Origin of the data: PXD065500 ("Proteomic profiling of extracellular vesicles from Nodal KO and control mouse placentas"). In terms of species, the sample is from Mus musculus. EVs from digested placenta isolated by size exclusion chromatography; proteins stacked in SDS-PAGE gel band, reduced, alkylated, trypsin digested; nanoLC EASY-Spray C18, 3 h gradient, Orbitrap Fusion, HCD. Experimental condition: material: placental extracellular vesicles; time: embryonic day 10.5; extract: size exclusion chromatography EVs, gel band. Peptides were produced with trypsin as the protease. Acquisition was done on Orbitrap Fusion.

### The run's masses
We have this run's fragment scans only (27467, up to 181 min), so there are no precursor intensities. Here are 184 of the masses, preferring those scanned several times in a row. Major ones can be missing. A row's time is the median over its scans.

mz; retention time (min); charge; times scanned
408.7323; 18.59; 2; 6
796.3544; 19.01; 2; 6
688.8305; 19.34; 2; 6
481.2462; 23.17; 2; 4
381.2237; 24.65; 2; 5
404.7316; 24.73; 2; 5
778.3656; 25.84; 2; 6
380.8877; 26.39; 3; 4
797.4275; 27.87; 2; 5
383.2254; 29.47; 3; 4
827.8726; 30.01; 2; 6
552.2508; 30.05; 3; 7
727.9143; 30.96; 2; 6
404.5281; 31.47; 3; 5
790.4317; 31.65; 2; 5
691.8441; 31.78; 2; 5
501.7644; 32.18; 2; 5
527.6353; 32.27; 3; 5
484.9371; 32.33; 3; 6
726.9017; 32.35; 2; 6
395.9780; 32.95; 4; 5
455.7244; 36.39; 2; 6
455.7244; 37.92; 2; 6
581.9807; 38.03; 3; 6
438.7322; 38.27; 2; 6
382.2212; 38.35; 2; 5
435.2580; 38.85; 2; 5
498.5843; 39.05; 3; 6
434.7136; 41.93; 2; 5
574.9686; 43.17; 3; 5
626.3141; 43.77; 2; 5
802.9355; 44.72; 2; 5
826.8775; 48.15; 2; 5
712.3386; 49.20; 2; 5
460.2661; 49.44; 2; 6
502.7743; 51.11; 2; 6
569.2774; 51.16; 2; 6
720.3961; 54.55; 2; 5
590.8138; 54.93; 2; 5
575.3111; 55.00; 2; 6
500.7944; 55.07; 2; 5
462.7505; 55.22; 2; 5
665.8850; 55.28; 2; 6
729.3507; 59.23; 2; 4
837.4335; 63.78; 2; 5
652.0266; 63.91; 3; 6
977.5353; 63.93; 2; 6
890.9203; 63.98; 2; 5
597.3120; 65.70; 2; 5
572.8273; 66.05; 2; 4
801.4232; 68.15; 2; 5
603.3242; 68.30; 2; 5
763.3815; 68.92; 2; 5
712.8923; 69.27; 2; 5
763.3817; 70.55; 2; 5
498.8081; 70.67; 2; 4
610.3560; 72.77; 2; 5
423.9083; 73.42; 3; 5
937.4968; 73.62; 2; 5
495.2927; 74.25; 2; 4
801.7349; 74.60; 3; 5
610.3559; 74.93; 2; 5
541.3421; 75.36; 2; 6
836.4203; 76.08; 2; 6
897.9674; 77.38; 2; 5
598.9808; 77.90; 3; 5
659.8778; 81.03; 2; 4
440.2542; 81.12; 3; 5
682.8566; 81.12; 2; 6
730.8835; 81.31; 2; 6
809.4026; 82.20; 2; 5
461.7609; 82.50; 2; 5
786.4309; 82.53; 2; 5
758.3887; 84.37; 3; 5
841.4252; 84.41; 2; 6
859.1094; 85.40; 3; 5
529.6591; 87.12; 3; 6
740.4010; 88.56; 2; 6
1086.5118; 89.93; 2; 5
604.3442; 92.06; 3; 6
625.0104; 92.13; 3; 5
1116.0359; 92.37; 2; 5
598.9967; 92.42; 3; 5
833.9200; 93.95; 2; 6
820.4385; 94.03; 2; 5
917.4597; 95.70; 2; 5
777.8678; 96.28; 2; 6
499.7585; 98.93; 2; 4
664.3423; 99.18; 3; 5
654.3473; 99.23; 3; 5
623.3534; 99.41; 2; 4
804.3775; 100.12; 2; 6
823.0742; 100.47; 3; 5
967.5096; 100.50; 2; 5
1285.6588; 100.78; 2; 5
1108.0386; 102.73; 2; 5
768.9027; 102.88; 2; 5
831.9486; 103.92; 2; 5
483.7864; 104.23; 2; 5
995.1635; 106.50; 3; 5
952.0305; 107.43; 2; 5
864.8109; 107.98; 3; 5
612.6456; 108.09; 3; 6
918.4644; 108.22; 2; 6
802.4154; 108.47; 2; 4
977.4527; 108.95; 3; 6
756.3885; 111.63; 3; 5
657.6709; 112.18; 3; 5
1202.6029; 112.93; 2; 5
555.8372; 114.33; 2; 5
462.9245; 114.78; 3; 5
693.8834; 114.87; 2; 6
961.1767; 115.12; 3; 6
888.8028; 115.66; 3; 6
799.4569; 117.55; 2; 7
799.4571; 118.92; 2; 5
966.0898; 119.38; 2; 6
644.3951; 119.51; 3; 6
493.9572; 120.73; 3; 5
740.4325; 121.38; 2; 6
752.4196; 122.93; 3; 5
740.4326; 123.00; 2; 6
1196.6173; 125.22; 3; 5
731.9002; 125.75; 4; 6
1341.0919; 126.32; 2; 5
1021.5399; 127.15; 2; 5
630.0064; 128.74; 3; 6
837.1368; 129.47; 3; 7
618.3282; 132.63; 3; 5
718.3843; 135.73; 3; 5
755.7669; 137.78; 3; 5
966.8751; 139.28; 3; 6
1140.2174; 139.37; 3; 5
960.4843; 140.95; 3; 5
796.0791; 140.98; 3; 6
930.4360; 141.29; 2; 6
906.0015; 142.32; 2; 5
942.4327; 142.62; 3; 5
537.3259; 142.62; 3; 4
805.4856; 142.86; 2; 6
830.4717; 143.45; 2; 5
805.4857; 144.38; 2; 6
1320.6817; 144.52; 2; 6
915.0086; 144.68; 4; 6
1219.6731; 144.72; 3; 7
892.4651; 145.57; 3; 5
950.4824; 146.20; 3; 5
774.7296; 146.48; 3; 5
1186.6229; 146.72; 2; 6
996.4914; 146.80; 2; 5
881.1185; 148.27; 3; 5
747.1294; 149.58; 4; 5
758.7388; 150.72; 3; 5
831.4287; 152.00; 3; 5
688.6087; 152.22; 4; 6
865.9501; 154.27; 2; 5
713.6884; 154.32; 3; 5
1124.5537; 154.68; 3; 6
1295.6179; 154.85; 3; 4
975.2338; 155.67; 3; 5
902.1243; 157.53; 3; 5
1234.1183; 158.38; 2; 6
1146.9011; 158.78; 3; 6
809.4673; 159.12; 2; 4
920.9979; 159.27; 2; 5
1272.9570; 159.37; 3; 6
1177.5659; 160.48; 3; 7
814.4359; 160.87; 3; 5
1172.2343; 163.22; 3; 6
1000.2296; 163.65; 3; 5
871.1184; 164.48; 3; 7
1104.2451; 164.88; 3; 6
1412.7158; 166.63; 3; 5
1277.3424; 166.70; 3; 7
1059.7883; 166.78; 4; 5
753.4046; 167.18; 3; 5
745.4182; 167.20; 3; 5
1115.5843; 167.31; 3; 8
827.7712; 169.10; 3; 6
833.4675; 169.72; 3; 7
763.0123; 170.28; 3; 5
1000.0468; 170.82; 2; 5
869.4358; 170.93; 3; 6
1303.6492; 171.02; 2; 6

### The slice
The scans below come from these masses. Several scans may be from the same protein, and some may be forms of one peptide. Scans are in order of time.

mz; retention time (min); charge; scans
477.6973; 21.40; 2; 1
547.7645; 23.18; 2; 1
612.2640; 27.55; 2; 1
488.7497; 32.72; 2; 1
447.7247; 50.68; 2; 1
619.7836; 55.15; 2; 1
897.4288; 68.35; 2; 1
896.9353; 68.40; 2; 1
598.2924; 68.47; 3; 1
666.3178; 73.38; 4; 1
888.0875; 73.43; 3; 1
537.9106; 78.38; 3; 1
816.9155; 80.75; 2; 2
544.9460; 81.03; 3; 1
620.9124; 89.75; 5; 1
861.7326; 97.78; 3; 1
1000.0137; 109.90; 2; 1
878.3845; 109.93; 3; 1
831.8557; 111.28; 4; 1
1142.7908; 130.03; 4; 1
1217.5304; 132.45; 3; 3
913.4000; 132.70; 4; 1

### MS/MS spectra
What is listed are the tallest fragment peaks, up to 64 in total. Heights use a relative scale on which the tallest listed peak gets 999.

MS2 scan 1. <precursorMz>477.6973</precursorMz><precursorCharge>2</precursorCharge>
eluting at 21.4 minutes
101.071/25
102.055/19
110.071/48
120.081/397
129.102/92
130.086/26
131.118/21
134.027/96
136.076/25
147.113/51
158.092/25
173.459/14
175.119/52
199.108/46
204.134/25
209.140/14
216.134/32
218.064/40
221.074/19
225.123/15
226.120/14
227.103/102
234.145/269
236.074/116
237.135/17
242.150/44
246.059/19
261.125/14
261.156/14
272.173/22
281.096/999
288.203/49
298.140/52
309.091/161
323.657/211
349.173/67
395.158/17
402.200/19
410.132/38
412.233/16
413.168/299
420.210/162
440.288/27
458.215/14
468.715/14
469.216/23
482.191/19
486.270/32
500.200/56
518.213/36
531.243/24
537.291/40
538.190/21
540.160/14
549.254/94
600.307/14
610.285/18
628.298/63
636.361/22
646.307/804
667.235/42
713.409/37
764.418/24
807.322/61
Peptide matches:
1) FC[+58.0055]PEADSK - fairly high, 90%
Source protein: Golgi apparatus protein 1 (Glg1, Q61543)
Fragment assignments:
- a2, 281.096
- y6, 646.307
- imm. F, 120.081
- PEAD internal, 413.168
- y2, 234.145
- y6(2+), 323.657
- y4, 420.210
- b2, 309.091
- PE internal, 227.103
- y5, 549.254
- y1-18, 129.102
- y3, 349.173
- y6-18, 628.298
- y7, 807.322
- PEADS internal, 500.200
- PEA internal, 298.140
- y1, 147.113
- PE-28 internal, 199.108
- y2-18, 216.134
- y1-17, 130.086
- y5-18, 531.243
- imm. E, 102.055
- y4-18, 402.200
- y7-18(2+), 395.158

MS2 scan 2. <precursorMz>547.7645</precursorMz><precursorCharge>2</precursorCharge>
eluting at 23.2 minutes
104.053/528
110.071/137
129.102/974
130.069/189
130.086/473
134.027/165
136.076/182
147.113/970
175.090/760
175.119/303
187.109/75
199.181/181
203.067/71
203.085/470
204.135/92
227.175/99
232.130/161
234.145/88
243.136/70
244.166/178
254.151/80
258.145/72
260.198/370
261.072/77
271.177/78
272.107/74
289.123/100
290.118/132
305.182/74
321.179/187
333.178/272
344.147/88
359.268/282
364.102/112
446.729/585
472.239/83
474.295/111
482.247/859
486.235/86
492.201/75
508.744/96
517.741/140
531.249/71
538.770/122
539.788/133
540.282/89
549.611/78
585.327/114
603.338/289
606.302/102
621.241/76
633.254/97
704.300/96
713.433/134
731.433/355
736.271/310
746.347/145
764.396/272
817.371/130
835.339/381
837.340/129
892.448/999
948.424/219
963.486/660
Peptide matches:
1) MAC[+58.0055]KEDVLK - fairly high, 90%
Source protein: Golgi apparatus protein 1 (Glg1, Q61543)
Fragment assignments:
- y7, 892.448
- y1-18, 129.102
- y1, 147.113
- y8(2+), 482.247
- a2, 175.090
- y8, 963.486
- y7(2+), 446.729
- imm. M, 104.053
- y1-17, 130.086
- b2, 203.085
- b7, 835.339
- y2, 260.198
- y6, 731.433
- b6, 736.271
- y5, 603.338
- y3, 359.268
- b8, 948.424
- C[+58.0055]K internal, 290.118
- y5-18, 585.327
- b3, 364.102
- y4, 474.295
- EDV internal, 344.147
- KEDV internal, 472.239
- b5, 621.241
- b4, 492.201
- KE internal, 258.145

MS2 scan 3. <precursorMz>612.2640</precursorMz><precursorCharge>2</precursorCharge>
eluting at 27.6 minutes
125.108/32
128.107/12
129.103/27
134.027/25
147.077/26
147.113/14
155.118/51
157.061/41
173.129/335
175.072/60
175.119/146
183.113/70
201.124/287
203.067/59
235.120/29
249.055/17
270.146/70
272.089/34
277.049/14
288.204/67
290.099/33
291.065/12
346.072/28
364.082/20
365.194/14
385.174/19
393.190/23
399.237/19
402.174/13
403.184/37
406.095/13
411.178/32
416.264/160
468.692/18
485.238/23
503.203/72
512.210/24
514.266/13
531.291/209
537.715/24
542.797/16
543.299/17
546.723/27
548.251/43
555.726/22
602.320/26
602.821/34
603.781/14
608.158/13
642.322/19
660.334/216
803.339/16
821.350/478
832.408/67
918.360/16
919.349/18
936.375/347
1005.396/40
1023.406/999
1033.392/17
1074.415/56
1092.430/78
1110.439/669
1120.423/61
Peptide matches:
1) LSSDC[+58.0055]EDQIR - fairly high, 90%
Source protein: Golgi apparatus protein 1 (Glg1, Q61543)
Fragment assignments:
- y8, 1023.406
- y9, 1110.439
- y6, 821.350
- y7, 936.375
- a2, 173.129
- b2, 201.124
- y5, 660.334
- y4, 531.291
- y3, 416.264
- y1, 175.119
- y9-18, 1092.430
- y8-18(2+), 503.203
- b3-18, 270.146
- b2-18, 183.113
- y2, 288.204
- SS internal, 175.072
- SD internal, 203.067
- SS-18 internal, 157.061
- y8-18, 1005.396
- b4, 403.184
- SSD-18 internal, 272.089
- SSD internal, 290.099
- y6(2+), 411.178
- SDC[+58.0055]-18 internal, 346.072
- y9-18(2+), 546.723
- SS-28 internal, 147.077
- y8(2+), 512.210
- y9(2+), 555.726
- SDC[+58.0055] internal, 364.082
- y3-17, 399.237
- y5-18, 642.322
- b4-18, 385.174
- y7-17, 919.349
- y7(2+), 468.692
- DC[+58.0055]-28 internal, 249.055
- y7-18, 918.360
- y6-18, 803.339
- DC[+58.0055] internal, 277.049
- y6-18(2+), 402.174
- y4-17, 514.266
- DC[+58.0055]E internal, 406.095
- C[+58.0055]E internal, 291.065

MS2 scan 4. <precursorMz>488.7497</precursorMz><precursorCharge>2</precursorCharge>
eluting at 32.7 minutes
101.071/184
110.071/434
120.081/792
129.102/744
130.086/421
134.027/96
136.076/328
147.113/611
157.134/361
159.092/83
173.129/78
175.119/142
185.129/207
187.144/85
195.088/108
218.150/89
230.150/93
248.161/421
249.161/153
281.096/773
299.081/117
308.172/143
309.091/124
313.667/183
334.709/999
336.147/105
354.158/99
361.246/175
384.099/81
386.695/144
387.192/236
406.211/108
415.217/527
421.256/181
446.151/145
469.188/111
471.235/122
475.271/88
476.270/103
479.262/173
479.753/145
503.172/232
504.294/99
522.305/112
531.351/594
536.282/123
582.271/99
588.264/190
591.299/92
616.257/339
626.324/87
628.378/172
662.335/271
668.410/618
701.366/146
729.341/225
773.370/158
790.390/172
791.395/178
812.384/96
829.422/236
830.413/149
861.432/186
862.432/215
Peptide matches:
1) FC[+58.0055]HGILTK - fairly high, 90%
Source protein: Golgi apparatus protein 1 (Glg1, Q61543)
Fragment assignments:
- y6(2+), 334.709
- imm. F, 120.081
- a2, 281.096
- y1-18, 129.102
- y6, 668.410
- y1, 147.113
- y5, 531.351
- y7(2+), 415.217
- imm. H, 110.071
- y2, 248.161
- y1-17, 130.086
- b5, 616.257
- y7, 829.422
- b4, 503.172
- b6, 729.341
- a5, 588.264
- HGIL internal, 421.256
- y3, 361.246
- y2 M+1, 249.161
- y7 M+1, 830.413
- b3, 446.151
- HGI internal, 308.172
- b2, 309.091
- C[+58.0055]H internal, 299.081
- C[+58.0055]HGI internal, 469.188
- y7-18(2+), 406.211
- HG internal, 195.088
- b7-18, 812.384
- y2-18, 230.150

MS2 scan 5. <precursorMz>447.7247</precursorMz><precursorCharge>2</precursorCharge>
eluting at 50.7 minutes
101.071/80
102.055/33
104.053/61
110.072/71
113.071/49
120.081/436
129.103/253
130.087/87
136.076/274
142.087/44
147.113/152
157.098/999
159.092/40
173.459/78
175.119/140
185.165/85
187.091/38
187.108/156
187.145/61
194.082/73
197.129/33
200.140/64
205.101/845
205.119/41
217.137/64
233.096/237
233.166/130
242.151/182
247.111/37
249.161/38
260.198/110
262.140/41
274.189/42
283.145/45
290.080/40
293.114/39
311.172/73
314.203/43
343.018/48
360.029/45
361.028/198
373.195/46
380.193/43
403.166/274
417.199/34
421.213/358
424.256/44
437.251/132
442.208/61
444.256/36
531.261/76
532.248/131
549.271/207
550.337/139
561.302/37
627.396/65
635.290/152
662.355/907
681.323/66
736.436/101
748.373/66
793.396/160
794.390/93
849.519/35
Peptide matches:
1) TMLQC[+58.0055]LK - fairly high, 90%
Source protein: Golgi apparatus protein 1 (Glg1, Q61543)
Fragment assignments:
- y5, 662.355
- a2, 205.101
- y3, 421.213
- LQC[+58.0055] internal, 403.166
- y1-18, 129.103
- b2, 233.096
- y4, 549.271
- y6, 793.396
- y1, 147.113
- y4-17, 532.248
- y2, 260.198
- y6 M+1, 794.390
- y1-17, 130.087
- imm. Q, 101.071
- y4-18, 531.261
- imm. M, 104.053
- MLQ internal, 373.195

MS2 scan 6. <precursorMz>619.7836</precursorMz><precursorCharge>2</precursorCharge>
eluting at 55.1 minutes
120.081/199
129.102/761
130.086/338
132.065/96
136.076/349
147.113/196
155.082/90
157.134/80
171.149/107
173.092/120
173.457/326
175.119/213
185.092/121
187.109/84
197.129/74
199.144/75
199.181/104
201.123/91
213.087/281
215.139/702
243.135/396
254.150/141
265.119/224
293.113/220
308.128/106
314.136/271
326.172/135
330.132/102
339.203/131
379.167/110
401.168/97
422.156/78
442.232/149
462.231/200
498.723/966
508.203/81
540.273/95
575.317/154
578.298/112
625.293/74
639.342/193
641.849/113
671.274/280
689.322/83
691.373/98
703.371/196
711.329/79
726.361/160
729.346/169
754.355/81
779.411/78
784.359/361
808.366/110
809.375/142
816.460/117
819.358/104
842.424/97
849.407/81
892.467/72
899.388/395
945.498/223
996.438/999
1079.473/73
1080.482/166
Peptide matches:
1) LEPDLYEAC[+58.0055]K - fairly high, 90%
Source protein: Golgi apparatus protein 1 (Glg1, Q61543)
Fragment assignments:
- y8, 996.438
- y8(2+), 498.723
- y1-18, 129.102
- a2, 215.139
- b2, 243.135
- y7, 899.388
- y6, 784.359
- imm. Y, 136.076
- y1-17, 130.086
- PD internal, 213.087
- y5, 671.274
- YE-28 internal, 265.119
- YE internal, 293.113
- y1, 147.113
- PDL internal, 326.172
- PD-28 internal, 185.092
- y3, 379.167
- y2, 308.128
- PDLYEA internal, 689.322
- y4, 508.203

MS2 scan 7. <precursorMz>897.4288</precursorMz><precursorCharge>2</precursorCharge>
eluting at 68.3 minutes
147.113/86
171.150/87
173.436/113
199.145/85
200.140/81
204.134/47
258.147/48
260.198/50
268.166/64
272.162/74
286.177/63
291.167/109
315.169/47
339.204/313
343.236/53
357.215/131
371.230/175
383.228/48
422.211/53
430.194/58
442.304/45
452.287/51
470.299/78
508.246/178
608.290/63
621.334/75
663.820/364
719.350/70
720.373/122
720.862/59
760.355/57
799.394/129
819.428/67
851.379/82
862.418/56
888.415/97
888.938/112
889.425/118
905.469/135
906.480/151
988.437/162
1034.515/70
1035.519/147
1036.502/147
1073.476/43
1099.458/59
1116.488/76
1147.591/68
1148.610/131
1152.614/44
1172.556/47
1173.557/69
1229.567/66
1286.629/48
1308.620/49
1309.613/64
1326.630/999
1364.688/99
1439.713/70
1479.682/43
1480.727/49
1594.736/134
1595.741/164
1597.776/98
Peptide matches:
1) AKDDSELEGQ[+0.9840]VISC[+58.0055]LK - fairly high, 85%
2) anything else - very low, 15%
Source protein: Golgi apparatus protein 1 (Glg1, Q61543)
Fragment assignments:
- y4, 508.246
- y14 M+1, 1595.741
- y8, 906.480
- y9, 1035.519
- y14, 1594.736
- y10, 1148.610
- y6, 720.373
- y8-17, 889.425
- precursor-17(2+), 888.938
- y12, 1364.688
- b8, 888.415
- y1, 147.113
- b2, 200.140
- y5, 621.334
- b11, 1173.557
- b4, 430.194
- y2, 260.198
- b12, 1286.629
- b3, 315.169
- y13, 1479.682

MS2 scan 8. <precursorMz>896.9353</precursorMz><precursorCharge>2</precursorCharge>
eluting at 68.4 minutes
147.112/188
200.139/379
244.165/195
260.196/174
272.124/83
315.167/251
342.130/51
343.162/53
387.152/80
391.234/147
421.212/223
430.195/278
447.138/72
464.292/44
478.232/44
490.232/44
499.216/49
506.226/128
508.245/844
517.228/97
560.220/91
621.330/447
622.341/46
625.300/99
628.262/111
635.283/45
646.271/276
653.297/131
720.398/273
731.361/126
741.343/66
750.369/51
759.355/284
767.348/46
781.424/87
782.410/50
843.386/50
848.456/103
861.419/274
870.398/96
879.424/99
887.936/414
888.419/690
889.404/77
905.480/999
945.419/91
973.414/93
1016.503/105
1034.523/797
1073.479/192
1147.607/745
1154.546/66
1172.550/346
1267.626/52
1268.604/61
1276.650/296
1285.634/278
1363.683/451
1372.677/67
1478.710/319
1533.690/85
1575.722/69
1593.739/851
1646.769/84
Against scan 7, the neutral mass is about 0.99 Da lighter. Shared peaks include scan 7's b2, b3, b4, y1, y2, y4 and y5. Shifted by that mass: scan 7's b11 to 1172.550, b12 to 1285.634, y8 to 905.480, y9 to 1034.523, y10 to 1147.607.
Peptide matches:
1) AKDDSELEGQVISC[+58.0055]LK - fairly high, 90%
Source protein: Golgi apparatus protein 1 (Glg1, Q61543)
Fragment assignments:
- y8, 905.480
- y14, 1593.739
- y4, 508.245
- y9, 1034.523
- y10, 1147.607
- y12, 1363.683
- y5, 621.330
- precursor-18(2+), 887.936
- b2, 200.139
- b11, 1172.550
- y13, 1478.710
- y11, 1276.650
- b7, 759.355
- b4, 430.195
- b12, 1285.634
- b6, 646.271
- y15(2+), 861.419
- y6, 720.398
- b3, 315.167
- y3, 421.212
- b10, 1073.479
- y1, 147.112
- y2, 260.196
- a7, 731.361
- b6-18, 628.262
- y9-18, 1016.503
- y7, 848.456
- b5, 517.228
- b9, 945.419
- b14, 1533.690
- b15, 1646.769
- DDSE internal, 447.138
- y14-18, 1575.722
- b13, 1372.677
- b11-18, 1154.546
- b7-18, 741.343
- b12-17, 1268.604
- b12-18, 1267.626
- b5-18, 499.216
- b14(2+), 767.348
- y5 M+1, 622.341
- y4-18, 490.232

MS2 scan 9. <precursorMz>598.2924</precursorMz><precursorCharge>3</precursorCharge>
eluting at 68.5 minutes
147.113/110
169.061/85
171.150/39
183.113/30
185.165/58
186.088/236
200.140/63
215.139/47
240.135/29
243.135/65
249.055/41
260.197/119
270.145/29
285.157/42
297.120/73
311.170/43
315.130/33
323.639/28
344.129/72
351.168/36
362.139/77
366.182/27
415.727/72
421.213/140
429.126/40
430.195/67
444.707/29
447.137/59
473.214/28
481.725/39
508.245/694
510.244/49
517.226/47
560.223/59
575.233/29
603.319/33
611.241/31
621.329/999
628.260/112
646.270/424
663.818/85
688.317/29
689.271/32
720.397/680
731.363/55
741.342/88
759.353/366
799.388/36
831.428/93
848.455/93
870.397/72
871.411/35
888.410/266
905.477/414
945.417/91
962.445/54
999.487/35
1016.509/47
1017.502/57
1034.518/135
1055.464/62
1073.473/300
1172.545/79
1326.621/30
The same neutral mass as scan 8, in a different charge state and at about the same time. Recurring here: scan 8's y2, y3, y4, y5, y6, y7, y8 and y9.
Peptide matches:
1) AKDDSELEGQVISC[+58.0055]LK - fairly high, 90%
Source protein: Golgi apparatus protein 1 (Glg1, Q61543)
Fragment assignments:
- y5, 621.329
- y4, 508.245
- y6, 720.397
- b6, 646.270
- y8, 905.477
- b7, 759.353
- b10, 1073.473
- GQ internal, 186.088
- y3, 421.213
- y9, 1034.518
- y2, 260.197
- b6-18, 628.260
- y1, 147.113
- y7, 848.455
- y7-17, 831.428
- b9, 945.417
- b7-18, 741.342
- b11, 1172.545
- ISC[+58.0055] internal, 362.139
- EGQ-18 internal, 297.120
- ISC[+58.0055]-18 internal, 344.129
- y7-18(2+), 415.727
- b4, 430.195
- EL internal, 243.135
- b2, 200.140
- b10-18, 1055.464
- DDSE internal, 447.137
- y9-17, 1017.502
- a7, 731.363
- EL-28 internal, 215.139
- b5, 517.226
- y9-18, 1016.509
- y5(2+), 311.170
- GQV internal, 285.157
- SC[+58.0055] internal, 249.055
- y5-18, 603.319
- EGQ internal, 315.130
- b2-17, 183.113
- b9(2+), 473.214
- b6(2+), 323.639

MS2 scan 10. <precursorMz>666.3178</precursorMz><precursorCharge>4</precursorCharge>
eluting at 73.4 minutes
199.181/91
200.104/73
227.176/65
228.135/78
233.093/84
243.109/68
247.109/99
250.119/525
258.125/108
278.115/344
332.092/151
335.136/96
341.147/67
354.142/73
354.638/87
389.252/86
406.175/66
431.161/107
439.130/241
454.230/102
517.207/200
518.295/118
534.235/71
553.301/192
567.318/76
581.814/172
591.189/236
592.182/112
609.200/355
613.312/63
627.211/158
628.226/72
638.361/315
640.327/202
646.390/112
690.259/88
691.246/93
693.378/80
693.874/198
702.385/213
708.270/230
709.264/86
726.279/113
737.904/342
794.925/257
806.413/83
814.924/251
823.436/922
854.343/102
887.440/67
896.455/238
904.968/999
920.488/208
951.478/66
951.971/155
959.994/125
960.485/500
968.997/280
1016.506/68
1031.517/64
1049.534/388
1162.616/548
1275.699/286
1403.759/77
Peptide matches:
1) NYC[+58.0055]STVQYGNAQIIEC[+58.0055]LKENKK - fairly high, 90%
Source protein: Golgi apparatus protein 1 (Glg1, Q61543)
Fragment assignments:
- y15(2+), 904.968
- y14(2+), 823.436
- y9, 1162.616
- a2, 250.119
- y16-17(2+), 960.485
- y8, 1049.534
- b5-18, 609.200
- b2, 278.115
- y12(2+), 737.904
- y10(2+), 638.361
- y10, 1275.699
- y16(2+), 968.997
- y13(2+), 794.925
- y14-17(2+), 814.924
- b3, 439.130
- y15-17(2+), 896.455
- b6-18, 708.270
- y11(2+), 702.385
- y7, 920.488
- y11-17(2+), 693.874
- y9(2+), 581.814
- b5, 627.211
- y16-18(2+), 959.994
- y4, 518.295
- b6, 726.279
- y5, 646.390
- b7, 854.343
- YGN internal, 335.136
- II-28 internal, 199.181
- y3, 389.252
- b6-18 M+1, 709.264
- y11-18(2+), 693.378
- VQ internal, 228.135
- y11, 1403.759
- AQ internal, 200.104
- GNA internal, 243.109
- YGNA internal, 406.175
- II internal, 227.176
- y8-18, 1031.517

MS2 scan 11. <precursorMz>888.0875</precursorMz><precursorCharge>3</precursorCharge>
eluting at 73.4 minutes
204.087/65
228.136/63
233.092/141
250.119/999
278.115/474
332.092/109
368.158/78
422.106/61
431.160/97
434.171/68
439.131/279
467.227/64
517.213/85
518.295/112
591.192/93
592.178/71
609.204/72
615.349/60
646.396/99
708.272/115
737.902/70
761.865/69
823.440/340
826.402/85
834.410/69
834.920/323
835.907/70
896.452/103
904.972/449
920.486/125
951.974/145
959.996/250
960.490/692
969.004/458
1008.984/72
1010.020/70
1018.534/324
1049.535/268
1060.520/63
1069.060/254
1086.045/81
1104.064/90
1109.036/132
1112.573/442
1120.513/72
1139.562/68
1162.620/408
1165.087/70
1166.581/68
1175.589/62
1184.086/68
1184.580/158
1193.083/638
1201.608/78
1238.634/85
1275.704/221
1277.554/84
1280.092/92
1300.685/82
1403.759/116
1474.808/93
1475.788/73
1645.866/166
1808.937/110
The same neutral mass as scan 10, at another charge and at about the same time. Recurring here: that scan's y8, y9, y10, y11, y12(2+), y14(2+), y15(2+) and y16(2+).
Peptide matches:
1) NYC[+58.0055]STVQYGNAQIIEC[+58.0055]LKENKK - fairly high, 90%
Source protein: Golgi apparatus protein 1 (Glg1, Q61543)
Fragment assignments:
- a2, 250.119
- y16-17(2+), 960.490
- y20(2+), 1193.083
- b2, 278.115
- y16(2+), 969.004
- y15(2+), 904.972
- y19(2+), 1112.573
- y9, 1162.620
- y14(2+), 823.440
- y17(2+), 1018.534
- b3, 439.131
- y8, 1049.535
- y18(2+), 1069.060
- y16-18(2+), 959.996
- y10, 1275.704
- y14, 1645.866
- y20-17(2+), 1184.580
- y7, 920.486
- y11, 1403.759
- b6-18, 708.272
- y4, 518.295
- y15, 1808.937
- y15-17(2+), 896.452
- y5, 646.396
- y12, 1474.808
- y19-17(2+), 1104.064
- y12 M+1, 1475.788
- b5-18, 609.204
- y12(2+), 737.902
- y17-17(2+), 1010.020
- y20-18(2+), 1184.086
- VQ internal, 228.136
- b3-17, 422.106

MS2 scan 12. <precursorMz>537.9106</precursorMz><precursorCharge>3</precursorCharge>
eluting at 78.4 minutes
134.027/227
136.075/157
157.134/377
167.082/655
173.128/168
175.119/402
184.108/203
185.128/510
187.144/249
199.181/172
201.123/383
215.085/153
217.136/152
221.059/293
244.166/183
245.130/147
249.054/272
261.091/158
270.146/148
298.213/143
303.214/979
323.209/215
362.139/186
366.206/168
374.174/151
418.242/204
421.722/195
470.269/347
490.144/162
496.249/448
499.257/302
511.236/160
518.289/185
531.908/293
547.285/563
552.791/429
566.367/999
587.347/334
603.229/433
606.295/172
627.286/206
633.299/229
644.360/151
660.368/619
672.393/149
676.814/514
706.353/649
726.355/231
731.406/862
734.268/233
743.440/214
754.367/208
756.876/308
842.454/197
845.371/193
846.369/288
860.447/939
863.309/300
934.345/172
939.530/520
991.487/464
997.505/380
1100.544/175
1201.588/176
Peptide matches:
1) QMSC[+58.0055]LMEALEDKR - fairly high, 90%
Source protein: Golgi apparatus protein 1 (Glg1, Q61543)
Fragment assignments:
- y2, 303.214
- y7, 860.447
- y6, 731.406
- y5, 660.368
- y4, 547.285
- y11(2+), 676.814
- AL internal, 185.128
- y8, 991.487
- y8(2+), 496.249
- b5-18, 603.229
- y9(2+), 552.791
- y1, 175.119
- AL-28 internal, 157.134
- b7-18, 863.309
- precursor-18(3+), 531.908
- SC[+58.0055]-28 internal, 221.059
- SC[+58.0055] internal, 249.054
- b6-18, 734.268
- y10(2+), 633.299
- y3, 418.242
- y7-18(2+), 421.722
- SC[+58.0055]L internal, 362.139
- b8-18, 934.345
- y6(2+), 366.206
- b4-18, 490.144
- ME internal, 261.091
- LM-28 internal, 217.136
- LME internal, 374.174
- LM internal, 245.130

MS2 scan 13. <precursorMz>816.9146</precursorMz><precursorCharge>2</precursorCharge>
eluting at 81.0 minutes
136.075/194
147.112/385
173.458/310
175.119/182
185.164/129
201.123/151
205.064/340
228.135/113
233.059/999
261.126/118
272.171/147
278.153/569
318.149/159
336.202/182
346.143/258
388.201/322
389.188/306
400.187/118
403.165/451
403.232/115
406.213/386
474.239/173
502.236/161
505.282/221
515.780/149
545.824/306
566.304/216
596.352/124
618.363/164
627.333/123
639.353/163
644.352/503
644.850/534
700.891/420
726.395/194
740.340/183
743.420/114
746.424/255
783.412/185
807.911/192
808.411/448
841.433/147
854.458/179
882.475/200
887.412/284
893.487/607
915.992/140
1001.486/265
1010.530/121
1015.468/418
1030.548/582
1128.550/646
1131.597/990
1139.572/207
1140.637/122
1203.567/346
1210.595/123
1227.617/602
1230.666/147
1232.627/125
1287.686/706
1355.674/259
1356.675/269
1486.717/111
Peptide matches:
1) C[+58.0055]AIGVTHFQLVQMK - fairly high, 90%
Source protein: Golgi apparatus protein 1 (Glg1, Q61543)
Fragment assignments:
- b2, 233.059
- y9, 1131.597
- y11, 1287.686
- b10, 1128.550
- y7, 893.487
- b11, 1227.617
- y8, 1030.548
- y2, 278.153
- y11(2+) M+1, 644.850
- y11(2+), 644.352
- b4, 403.165
- precursor-17(2+), 808.411
- y12(2+), 700.891
- b9, 1015.468
- y3, 406.213
- y1, 147.112
- a2, 205.064
- y3-18, 388.201
- y3-17, 389.188
- b8, 887.412
- b12 M+1, 1356.675
- b12, 1355.674
- b3, 346.143
- y6, 746.424
- y4, 505.282
- y9(2+), 566.304
- precursor-18(2+), 807.911
- b7, 740.340
- a5, 474.239
- y5, 618.363
- b5, 502.236
- a3, 318.149
- VT internal, 201.123
- y8(2+), 515.780
- y10, 1230.666
- b11-17, 1210.595
- y2-17, 261.126
- VQ internal, 228.135
- b13, 1486.717

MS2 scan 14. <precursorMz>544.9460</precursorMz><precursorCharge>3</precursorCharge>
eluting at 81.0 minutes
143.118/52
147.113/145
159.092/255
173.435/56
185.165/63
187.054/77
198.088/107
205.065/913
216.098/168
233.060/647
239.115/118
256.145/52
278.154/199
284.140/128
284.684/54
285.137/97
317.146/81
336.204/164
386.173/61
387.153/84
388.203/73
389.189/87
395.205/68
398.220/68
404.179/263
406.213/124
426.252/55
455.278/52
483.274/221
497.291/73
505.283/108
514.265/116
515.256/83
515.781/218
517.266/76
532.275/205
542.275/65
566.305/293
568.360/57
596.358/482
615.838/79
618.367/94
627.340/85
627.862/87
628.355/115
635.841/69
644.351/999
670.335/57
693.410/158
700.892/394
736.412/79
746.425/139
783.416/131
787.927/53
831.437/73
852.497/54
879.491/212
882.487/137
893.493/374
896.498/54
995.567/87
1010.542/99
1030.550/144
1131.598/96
Same neutral mass as scan 13, at another charge and at about the same time. Shared peaks include scan 13's y6, y7, y8, y8(2+), y9, y9(2+), y11(2+) and y12(2+).
Peptide matches:
1) C[+58.0055]AIGVTHFQLVQMK - fairly high, 90%
Source protein: Golgi apparatus protein 1 (Glg1, Q61543)
Fragment assignments:
- y11(2+), 644.351
- a2, 205.065
- b2, 233.060
- y12(2+), 700.892
- y7, 893.493
- y9(2+), 566.305
- y8(2+), 515.781
- y2, 278.154
- y1, 147.113
- y8, 1030.550
- y6, 746.425
- y3, 406.213
- TH internal, 239.115
- y4, 505.283
- HF internal, 285.137
- y9, 1131.598
- y5, 618.367
- y3-17, 389.189
- y13(2+), 736.412
- y10(2+), 615.838
- y3-18, 388.203
- y11-17(2+), 635.841
- GVTH internal, 395.205

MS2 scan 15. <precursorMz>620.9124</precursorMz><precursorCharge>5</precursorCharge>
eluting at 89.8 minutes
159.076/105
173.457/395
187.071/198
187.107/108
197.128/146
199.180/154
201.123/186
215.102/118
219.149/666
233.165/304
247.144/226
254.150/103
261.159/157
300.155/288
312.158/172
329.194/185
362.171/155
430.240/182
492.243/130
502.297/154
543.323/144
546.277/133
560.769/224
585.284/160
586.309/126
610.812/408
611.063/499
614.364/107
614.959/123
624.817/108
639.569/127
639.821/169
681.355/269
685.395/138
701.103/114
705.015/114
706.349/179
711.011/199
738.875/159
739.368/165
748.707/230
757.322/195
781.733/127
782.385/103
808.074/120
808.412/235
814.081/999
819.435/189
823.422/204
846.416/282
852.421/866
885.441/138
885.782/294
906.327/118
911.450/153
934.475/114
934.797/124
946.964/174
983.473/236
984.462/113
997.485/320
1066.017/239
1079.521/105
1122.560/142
Peptide matches:
1) ADIFVDPVLHTAC[+58.0055]ALDIKHHC[+58.0055]AAITPGR - fairly high, 90%
Source protein: Golgi apparatus protein 1 (Glg1, Q61543)
Fragment assignments:
- y22(3+), 814.081
- y23(3+), 852.421
- FV-28 internal, 219.149
- y18(2+), 997.485
- IF-28 internal, 233.165
- y24(3+) M+1, 885.782
- b3, 300.155
- y8, 846.416
- y12(2+), 681.355
- y19(2+), 1066.017
- y9, 983.473
- y20(3+), 748.707
- FV internal, 247.144
- y10(2+), 560.769
- y19(3+), 711.011
- b2, 187.071
- y3, 329.194
- y4, 430.240
- y17(2+), 946.964
- VDP internal, 312.158
- y13(2+) M+1, 739.368
- y13(2+), 738.875
- IF internal, 261.159
- FVD internal, 362.171
- y16(2+), 911.450
- PV internal, 197.128
- y5, 543.323
- y20(2+), 1122.560
- y24(3+), 885.441
- y7, 685.395
- y9(2+), 492.243
- y21(3+), 781.733
- y25(3+) M+1, 934.797
- VD internal, 215.102
- y25(3+), 934.475
- y9 M+1, 984.462
- VD-28 internal, 187.107
- y11(2+), 624.817
- y6, 614.364
- a2, 159.076

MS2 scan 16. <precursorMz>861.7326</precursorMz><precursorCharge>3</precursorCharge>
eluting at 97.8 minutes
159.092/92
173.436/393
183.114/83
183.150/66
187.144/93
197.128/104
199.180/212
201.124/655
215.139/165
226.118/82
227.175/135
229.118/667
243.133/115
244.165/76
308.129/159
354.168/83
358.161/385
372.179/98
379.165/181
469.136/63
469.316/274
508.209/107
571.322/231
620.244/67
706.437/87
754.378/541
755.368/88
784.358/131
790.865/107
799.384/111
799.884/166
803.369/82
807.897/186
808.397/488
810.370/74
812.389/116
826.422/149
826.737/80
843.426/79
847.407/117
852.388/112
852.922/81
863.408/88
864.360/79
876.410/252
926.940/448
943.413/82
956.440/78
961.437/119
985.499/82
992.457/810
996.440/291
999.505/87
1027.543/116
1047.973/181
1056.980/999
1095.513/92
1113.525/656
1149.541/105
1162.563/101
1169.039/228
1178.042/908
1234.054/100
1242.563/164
Against scan 6, the neutral mass is about 1344.62 Da heavier. The peaks in common include that scan's y2, y3, y4, y6 and y8.
Peptide matches:
1) VEELEMTEDIRLEPDLYEAC[+58.0055]K - fairly high, 90%
Source protein: Golgi apparatus protein 1 (Glg1, Q61543)
Fragment assignments:
- y17(2+), 1056.980
- y19(2+), 1178.042
- y16(2+), 992.457
- b2, 229.118
- y18(2+), 1113.525
- a2, 201.124
- y12(2+), 754.378
- y15(2+), 926.940
- b3, 358.161
- y8, 996.440
- y14(2+), 876.410
- y19-18(2+), 1169.039
- y17-18(2+), 1047.973
- y3, 379.165
- EL-28 internal, 215.139
- y20(2+), 1242.563
- y2, 308.129
- y6, 784.358
- EL internal, 243.133
- y4, 508.209
- y20-17(2+), 1234.054
- EEL internal, 372.179
- EEL-18 internal, 354.168
- b8-18, 943.413

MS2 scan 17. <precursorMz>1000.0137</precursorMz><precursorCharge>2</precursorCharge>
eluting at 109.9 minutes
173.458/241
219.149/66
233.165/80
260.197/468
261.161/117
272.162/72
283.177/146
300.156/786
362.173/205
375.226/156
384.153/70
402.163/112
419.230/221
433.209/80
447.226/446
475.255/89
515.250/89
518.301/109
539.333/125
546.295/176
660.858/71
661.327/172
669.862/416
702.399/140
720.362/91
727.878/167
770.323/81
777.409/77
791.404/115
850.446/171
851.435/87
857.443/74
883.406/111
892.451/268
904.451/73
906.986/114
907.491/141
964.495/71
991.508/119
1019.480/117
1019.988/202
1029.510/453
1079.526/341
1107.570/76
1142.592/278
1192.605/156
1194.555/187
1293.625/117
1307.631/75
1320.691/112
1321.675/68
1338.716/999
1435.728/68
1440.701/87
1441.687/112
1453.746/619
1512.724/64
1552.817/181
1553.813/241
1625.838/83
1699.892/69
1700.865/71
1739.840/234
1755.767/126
Peptide matches:
1) ADIFVDPVLHTAC[+58.0055]ALDIK - fairly high, 90%
Source protein: Golgi apparatus protein 1 (Glg1, Q61543)
Fragment assignments:
- y12, 1338.716
- b3, 300.156
- y13, 1453.746
- y2, 260.197
- y9, 1029.510
- b4, 447.226
- y12(2+), 669.862
- y10, 1142.592
- y8, 892.451
- y14 M+1, 1553.813
- b16, 1739.840
- a4, 419.230
- FVD internal, 362.173
- y14, 1552.817
- b5, 546.295
- b6, 661.327
- y15(2+), 850.446
- y3, 375.226
- y16(2+) M+1, 907.491
- precursor-17(2+), 991.508
- IF internal, 261.161
- y7, 791.404
- y16(2+), 906.986
- b13 M+1, 1441.687
- y12-18, 1320.691
- a5, 518.301
- y6, 720.362
- DIFV internal, 475.255
- y9(2+), 515.250
- b13, 1440.701
- IF-28 internal, 233.165
- b8, 857.443
- a3, 272.162
- y12-18(2+), 660.858
- y17(2+), 964.495
- y15, 1699.892
- y12-17, 1321.675
- y13-18, 1435.728

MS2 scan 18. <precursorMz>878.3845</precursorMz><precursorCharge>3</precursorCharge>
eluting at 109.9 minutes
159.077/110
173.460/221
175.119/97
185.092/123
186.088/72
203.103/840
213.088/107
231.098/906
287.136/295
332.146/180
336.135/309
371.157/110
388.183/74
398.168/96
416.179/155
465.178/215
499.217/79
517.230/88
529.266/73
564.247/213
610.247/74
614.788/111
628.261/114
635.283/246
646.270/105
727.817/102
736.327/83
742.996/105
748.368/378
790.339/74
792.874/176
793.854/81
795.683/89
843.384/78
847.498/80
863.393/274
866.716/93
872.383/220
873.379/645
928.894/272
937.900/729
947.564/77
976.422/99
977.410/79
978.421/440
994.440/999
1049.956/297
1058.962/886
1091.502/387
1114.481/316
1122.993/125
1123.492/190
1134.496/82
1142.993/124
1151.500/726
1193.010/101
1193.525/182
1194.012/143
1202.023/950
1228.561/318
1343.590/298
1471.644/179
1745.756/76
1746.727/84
Peptide matches:
1) TETGQELEC[+58.0055]LQDHLDDLAVEC[+58.0055]R - fairly high, 90%
Source protein: Golgi apparatus protein 1 (Glg1, Q61543)
Fragment assignments:
- y16(2+), 994.440
- y20(2+), 1202.023
- b2, 231.098
- y17(2+), 1058.962
- a2, 203.103
- y15(2+), 937.900
- y19(2+), 1151.500
- y14(2+), 873.379
- y8, 978.421
- y9, 1091.502
- y6, 748.368
- y10, 1228.561
- y18-17(2+), 1114.481
- y2, 336.135
- y11, 1343.590
- y17-18(2+), 1049.956
- TGQ internal, 287.136
- y7, 863.393
- y15-18(2+), 928.894
- y5, 635.283
- precursor-18(3+), 872.383
- y3, 465.178
- y4, 564.247
- y18(2+) M+1, 1123.492
- y20-17(2+), 1193.525
- b3, 332.146
- y12, 1471.644
- y13(2+), 792.874
- ETGQ internal, 416.179
- y20-17(2+) M+1, 1194.012
- y18(2+), 1122.993
- y19-17(2+), 1142.993
- b6-18, 628.261
- y10(2+), 614.788
- b4-18, 371.157
- TG internal, 159.077
- b2-18, 213.088
- b6, 646.270
- y12-17(2+), 727.817
- y20-18(2+), 1193.010
- y1, 175.119
- b5, 517.230
- y12(2+), 736.327
- b5-18, 499.217
- y14, 1745.756
- GQ internal, 186.088

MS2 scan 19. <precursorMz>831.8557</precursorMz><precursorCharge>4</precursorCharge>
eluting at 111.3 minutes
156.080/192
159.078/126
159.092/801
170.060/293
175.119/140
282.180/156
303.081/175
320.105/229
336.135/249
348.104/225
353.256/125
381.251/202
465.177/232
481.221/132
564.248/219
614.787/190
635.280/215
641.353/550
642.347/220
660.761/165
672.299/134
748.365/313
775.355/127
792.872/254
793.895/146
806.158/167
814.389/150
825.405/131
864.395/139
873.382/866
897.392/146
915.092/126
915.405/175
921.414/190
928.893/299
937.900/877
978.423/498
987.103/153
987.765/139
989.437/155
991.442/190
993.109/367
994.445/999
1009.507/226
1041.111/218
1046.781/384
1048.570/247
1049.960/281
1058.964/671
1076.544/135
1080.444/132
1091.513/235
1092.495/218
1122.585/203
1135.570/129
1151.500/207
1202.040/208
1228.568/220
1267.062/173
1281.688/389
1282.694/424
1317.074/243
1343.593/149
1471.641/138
Relative to scan 18, the neutral mass is about 691.26 Da heavier. Recurring here: scan 18's y12, y13(2+), y14(2+), y15(2+), y16(2+), y17(2+), y19(2+) and y20(2+).
Peptide matches:
1) WC[+58.0055]SEKTETGQELEC[+58.0055]LQDHLDDLAVEC[+58.0055]R - fairly high, 90%
Source protein: Golgi apparatus protein 1 (Glg1, Q61543)
Fragment assignments:
- y16(2+), 994.445
- y15(2+), 937.900
- y14(2+), 873.382
- imm. W, 159.092
- y17(2+), 1058.964
- y8, 978.423
- y26(3+), 1046.781
- y25(3+), 993.109
- y6, 748.365
- y15-18(2+), 928.893
- y17-18(2+), 1049.960
- y13(2+), 792.872
- y2, 336.135
- y22(2+), 1317.074
- y9, 1091.513
- y3, 465.177
- a2, 320.105
- b2, 348.104
- y10, 1228.568
- y4, 564.248
- y5, 635.280
- y20(2+), 1202.040
- y19(2+), 1151.500
- y10(2+), 614.787
- b11-17(2+), 660.761
- y11, 1343.593
- y1, 175.119
- y12, 1471.641
- y11(2+), 672.299
- b9, 1080.444
- TG internal, 159.078

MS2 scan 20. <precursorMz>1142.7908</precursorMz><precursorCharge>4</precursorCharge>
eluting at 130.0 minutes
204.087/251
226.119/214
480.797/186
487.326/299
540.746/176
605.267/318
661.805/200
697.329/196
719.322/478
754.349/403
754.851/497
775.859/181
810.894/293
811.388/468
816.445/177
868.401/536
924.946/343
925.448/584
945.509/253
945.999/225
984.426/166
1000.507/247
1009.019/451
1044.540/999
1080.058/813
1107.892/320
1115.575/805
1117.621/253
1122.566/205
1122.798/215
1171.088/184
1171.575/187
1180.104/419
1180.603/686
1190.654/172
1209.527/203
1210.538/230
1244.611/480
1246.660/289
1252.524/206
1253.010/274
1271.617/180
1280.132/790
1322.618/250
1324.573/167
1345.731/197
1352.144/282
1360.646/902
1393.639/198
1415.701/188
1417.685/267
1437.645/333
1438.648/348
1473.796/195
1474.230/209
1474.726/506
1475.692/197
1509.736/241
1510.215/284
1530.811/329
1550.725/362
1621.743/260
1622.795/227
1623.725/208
Peptide matches:
1) LDPQLQLHC[+58.0055]SDEIANLC[+58.0055]AEEAAAQEQTGQVEEC[+58.0055]LKVNLLK - fairly high, 90%
Source protein: Golgi apparatus protein 1 (Glg1, Q61543)
Fragment assignments:
- y18(2+), 1044.540
- y24(2+), 1360.646
- y19(2+), 1080.058
- y20(2+), 1115.575
- y23(2+), 1280.132
- y21(2+) M+1, 1180.603
- b16(2+) M+1, 925.448
- b15(2+), 868.401
- b39(3+), 1474.726
- y22(2+), 1244.611
- b12(2+), 719.322
- b14(2+), 811.388
- y17(2+), 1009.019
- y21(2+), 1180.104
- b13, 1550.725
- b12 M+1, 1438.648
- b16(2+), 924.946
- b12, 1437.645
- y13, 1530.811
- y4, 487.326
- y10, 1246.660
- y27(2+) M+1, 1510.215
- y24-17(2+), 1352.144
- b14, 1621.743
- y9, 1117.621
- b8, 945.509
- y17-17(2+), 1000.507
- y27(2+), 1509.736
- PQ internal, 226.119
- y26(2+), 1474.230
- y11, 1345.731
- y12, 1473.796
- y21-17(2+), 1171.575
- y21-18(2+), 1171.088
- b13(2+), 775.859
- y23-17(2+), 1271.617
- y14(2+), 816.445

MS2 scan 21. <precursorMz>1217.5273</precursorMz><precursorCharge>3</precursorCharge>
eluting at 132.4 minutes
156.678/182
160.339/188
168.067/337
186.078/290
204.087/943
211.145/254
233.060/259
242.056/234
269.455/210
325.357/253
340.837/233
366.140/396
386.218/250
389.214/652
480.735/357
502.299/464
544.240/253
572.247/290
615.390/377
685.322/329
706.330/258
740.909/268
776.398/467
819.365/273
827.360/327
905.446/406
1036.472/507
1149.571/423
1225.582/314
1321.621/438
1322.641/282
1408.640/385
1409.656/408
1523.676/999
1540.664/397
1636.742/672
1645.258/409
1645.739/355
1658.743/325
Peptide matches:
1) AC[+58.0055]EPIIQNFC[+58.0055]HDVADNQIDSGDLMEC[+58.0055]LIQNK - fairly high, 90%
Source protein: Golgi apparatus protein 1 (Glg1, Q61543)
Fragment assignments:
- y13, 1523.676
- y14, 1636.742
- y3, 389.214
- y8, 1036.472
- y6, 776.398
- y4, 502.299
- y11, 1321.621
- y9, 1149.571
- y28(2+), 1645.258
- y12 M+1, 1409.656
- y7, 905.446
- y12, 1408.640
- y5, 615.390
- y28(2+) M+1, 1645.739
- b6, 685.322
- b5, 572.247
- y11 M+1, 1322.641
- b2, 233.060
- PI internal, 211.145
- a5, 544.240

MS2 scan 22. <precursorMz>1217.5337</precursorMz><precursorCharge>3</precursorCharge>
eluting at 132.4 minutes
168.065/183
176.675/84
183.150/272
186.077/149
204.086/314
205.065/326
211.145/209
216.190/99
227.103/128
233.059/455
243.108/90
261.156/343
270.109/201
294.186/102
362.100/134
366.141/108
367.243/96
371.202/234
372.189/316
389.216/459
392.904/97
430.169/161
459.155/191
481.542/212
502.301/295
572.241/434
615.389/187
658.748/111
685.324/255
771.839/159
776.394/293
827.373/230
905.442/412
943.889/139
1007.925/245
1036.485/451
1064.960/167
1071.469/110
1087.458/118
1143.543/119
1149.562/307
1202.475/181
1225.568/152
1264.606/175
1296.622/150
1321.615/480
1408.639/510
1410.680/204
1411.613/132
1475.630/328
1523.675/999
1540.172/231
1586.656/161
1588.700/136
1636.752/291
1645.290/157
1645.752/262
Same precursor as scan 21 and at about the same time. Shared peaks include scan 21's y6, y7, y8, y9, y11, y12, y13 and y14.
Peptide matches:
1) AC[+58.0055]EPIIQNFC[+58.0055]HDVADNQIDSGDLMEC[+58.0055]LIQNK - fairly high, 90%
Source protein: Golgi apparatus protein 1 (Glg1, Q61543)
Fragment assignments:
- y13, 1523.675
- y12, 1408.639
- y11, 1321.615
- y3, 389.216
- b2, 233.059
- y8, 1036.485
- b5, 572.241
- y7, 905.442
- y2, 261.156
- a2, 205.065
- y3-17, 372.189
- y9, 1149.562
- y4, 502.301
- y6, 776.394
- y14, 1636.752
- PI-28 internal, 183.150
- b6, 685.324
- b17(2+), 1007.925
- y3-18, 371.202
- y26(2+), 1540.172
- PI internal, 211.145
- b4, 459.155
- y5, 615.389
- y10, 1264.606
- b13, 1586.656
- b16(2+), 943.889
- b3, 362.100
- EP internal, 227.103
- QN internal, 243.108

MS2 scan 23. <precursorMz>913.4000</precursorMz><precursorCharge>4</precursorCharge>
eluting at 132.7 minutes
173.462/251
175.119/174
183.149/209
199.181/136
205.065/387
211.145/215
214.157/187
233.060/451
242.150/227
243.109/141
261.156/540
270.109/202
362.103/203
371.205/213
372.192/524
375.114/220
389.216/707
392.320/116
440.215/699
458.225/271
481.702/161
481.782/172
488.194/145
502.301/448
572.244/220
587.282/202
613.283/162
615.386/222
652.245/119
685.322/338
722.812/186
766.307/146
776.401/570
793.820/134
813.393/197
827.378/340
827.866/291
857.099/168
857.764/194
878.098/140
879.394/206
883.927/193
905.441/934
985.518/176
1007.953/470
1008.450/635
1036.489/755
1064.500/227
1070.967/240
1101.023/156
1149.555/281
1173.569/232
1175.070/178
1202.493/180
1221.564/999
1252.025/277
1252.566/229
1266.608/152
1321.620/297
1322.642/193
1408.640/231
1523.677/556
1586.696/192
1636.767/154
Same neutral mass as scan 22, at another charge and at about the same time. Shared peaks include that scan's y6, y7, y8, y9, y11, y12, y13 and y14.
Peptide matches:
1) AC[+58.0055]EPIIQNFC[+58.0055]HDVADNQIDSGDLMEC[+58.0055]LIQNK - fairly high, 90%
Source protein: Golgi apparatus protein 1 (Glg1, Q61543)
Fragment assignments:
- y7, 905.441
- y8, 1036.489
- y3, 389.216
- y6, 776.401
- y13, 1523.677
- y2, 261.156
- y3-17, 372.192
- b2, 233.060
- y4, 502.301
- a2, 205.065
- b6, 685.322
- y11, 1321.620
- y9, 1149.555
- y12, 1408.640
- IQ internal, 242.150
- y5, 615.386
- DSGD internal, 375.114
- b5, 572.244
- PI internal, 211.145
- y3-18, 371.205
- PI-28 internal, 183.149
- b3, 362.103
- b7, 813.393
- y11 M+1, 1322.642
- b13, 1586.696
- IQ-28 internal, 214.157
- y14, 1636.767
- QN internal, 243.109

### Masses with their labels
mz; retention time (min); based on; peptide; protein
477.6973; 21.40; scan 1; FC[+58.0055]PEADSK; Glg1
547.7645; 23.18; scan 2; MAC[+58.0055]KEDVLK; Glg1
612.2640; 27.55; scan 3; LSSDC[+58.0055]EDQIR; Glg1
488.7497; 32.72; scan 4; FC[+58.0055]HGILTK; Glg1
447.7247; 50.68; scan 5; TMLQC[+58.0055]LK; Glg1
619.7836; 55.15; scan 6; LEPDLYEAC[+58.0055]K; Glg1
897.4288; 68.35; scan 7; AKDDSELEGQ[+0.9840]VISC[+58.0055]LK; Glg1
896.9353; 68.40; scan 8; AKDDSELEGQVISC[+58.0055]LK; Glg1
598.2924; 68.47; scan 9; AKDDSELEGQVISC[+58.0055]LK; Glg1
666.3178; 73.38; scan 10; NYC[+58.0055]STVQYGNAQIIEC[+58.0055]LKENKK; Glg1
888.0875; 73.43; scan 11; NYC[+58.0055]STVQYGNAQIIEC[+58.0055]LKENKK; Glg1
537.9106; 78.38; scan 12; QMSC[+58.0055]LMEALEDKR; Glg1
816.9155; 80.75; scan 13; C[+58.0055]AIGVTHFQLVQMK; Glg1
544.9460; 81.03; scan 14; C[+58.0055]AIGVTHFQLVQMK; Glg1
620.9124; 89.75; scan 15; ADIFVDPVLHTAC[+58.0055]ALDIKHHC[+58.0055]AAITPGR; Glg1
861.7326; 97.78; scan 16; VEELEMTEDIRLEPDLYEAC[+58.0055]K; Glg1
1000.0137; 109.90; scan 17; ADIFVDPVLHTAC[+58.0055]ALDIK; Glg1
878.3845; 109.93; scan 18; TETGQELEC[+58.0055]LQDHLDDLAVEC[+58.0055]R; Glg1
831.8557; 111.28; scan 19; WC[+58.0055]SEKTETGQELEC[+58.0055]LQDHLDDLAVEC[+58.0055]R; Glg1
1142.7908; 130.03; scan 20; LDPQLQLHC[+58.0055]SDEIANLC[+58.0055]AEEAAAQEQTGQVEEC[+58.0055]LKVNLLK; Glg1
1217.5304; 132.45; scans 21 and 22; AC[+58.0055]EPIIQNFC[+58.0055]HDVADNQIDSGDLMEC[+58.0055]LIQNK; Glg1
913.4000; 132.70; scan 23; AC[+58.0055]EPIIQNFC[+58.0055]HDVADNQIDSGDLMEC[+58.0055]LIQNK; Glg1

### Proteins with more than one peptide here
- Scans 1, 2, 3, 4, 5, 6, 7, 8, 9, 10, 11, 12, 13, 14, 15, 16, 17, 18, 19, 20, 21, 22 and 23: 17 peptides of Golgi apparatus protein 1 (Glg1, Q61543). These scans cover residues 642-668, 691-721, 730-743, 753-761, 803-823, 828-849, 887-901, 945-968, 976-985, 997-1036, 1055-1082 and 1085-1097 of its 1175 residues.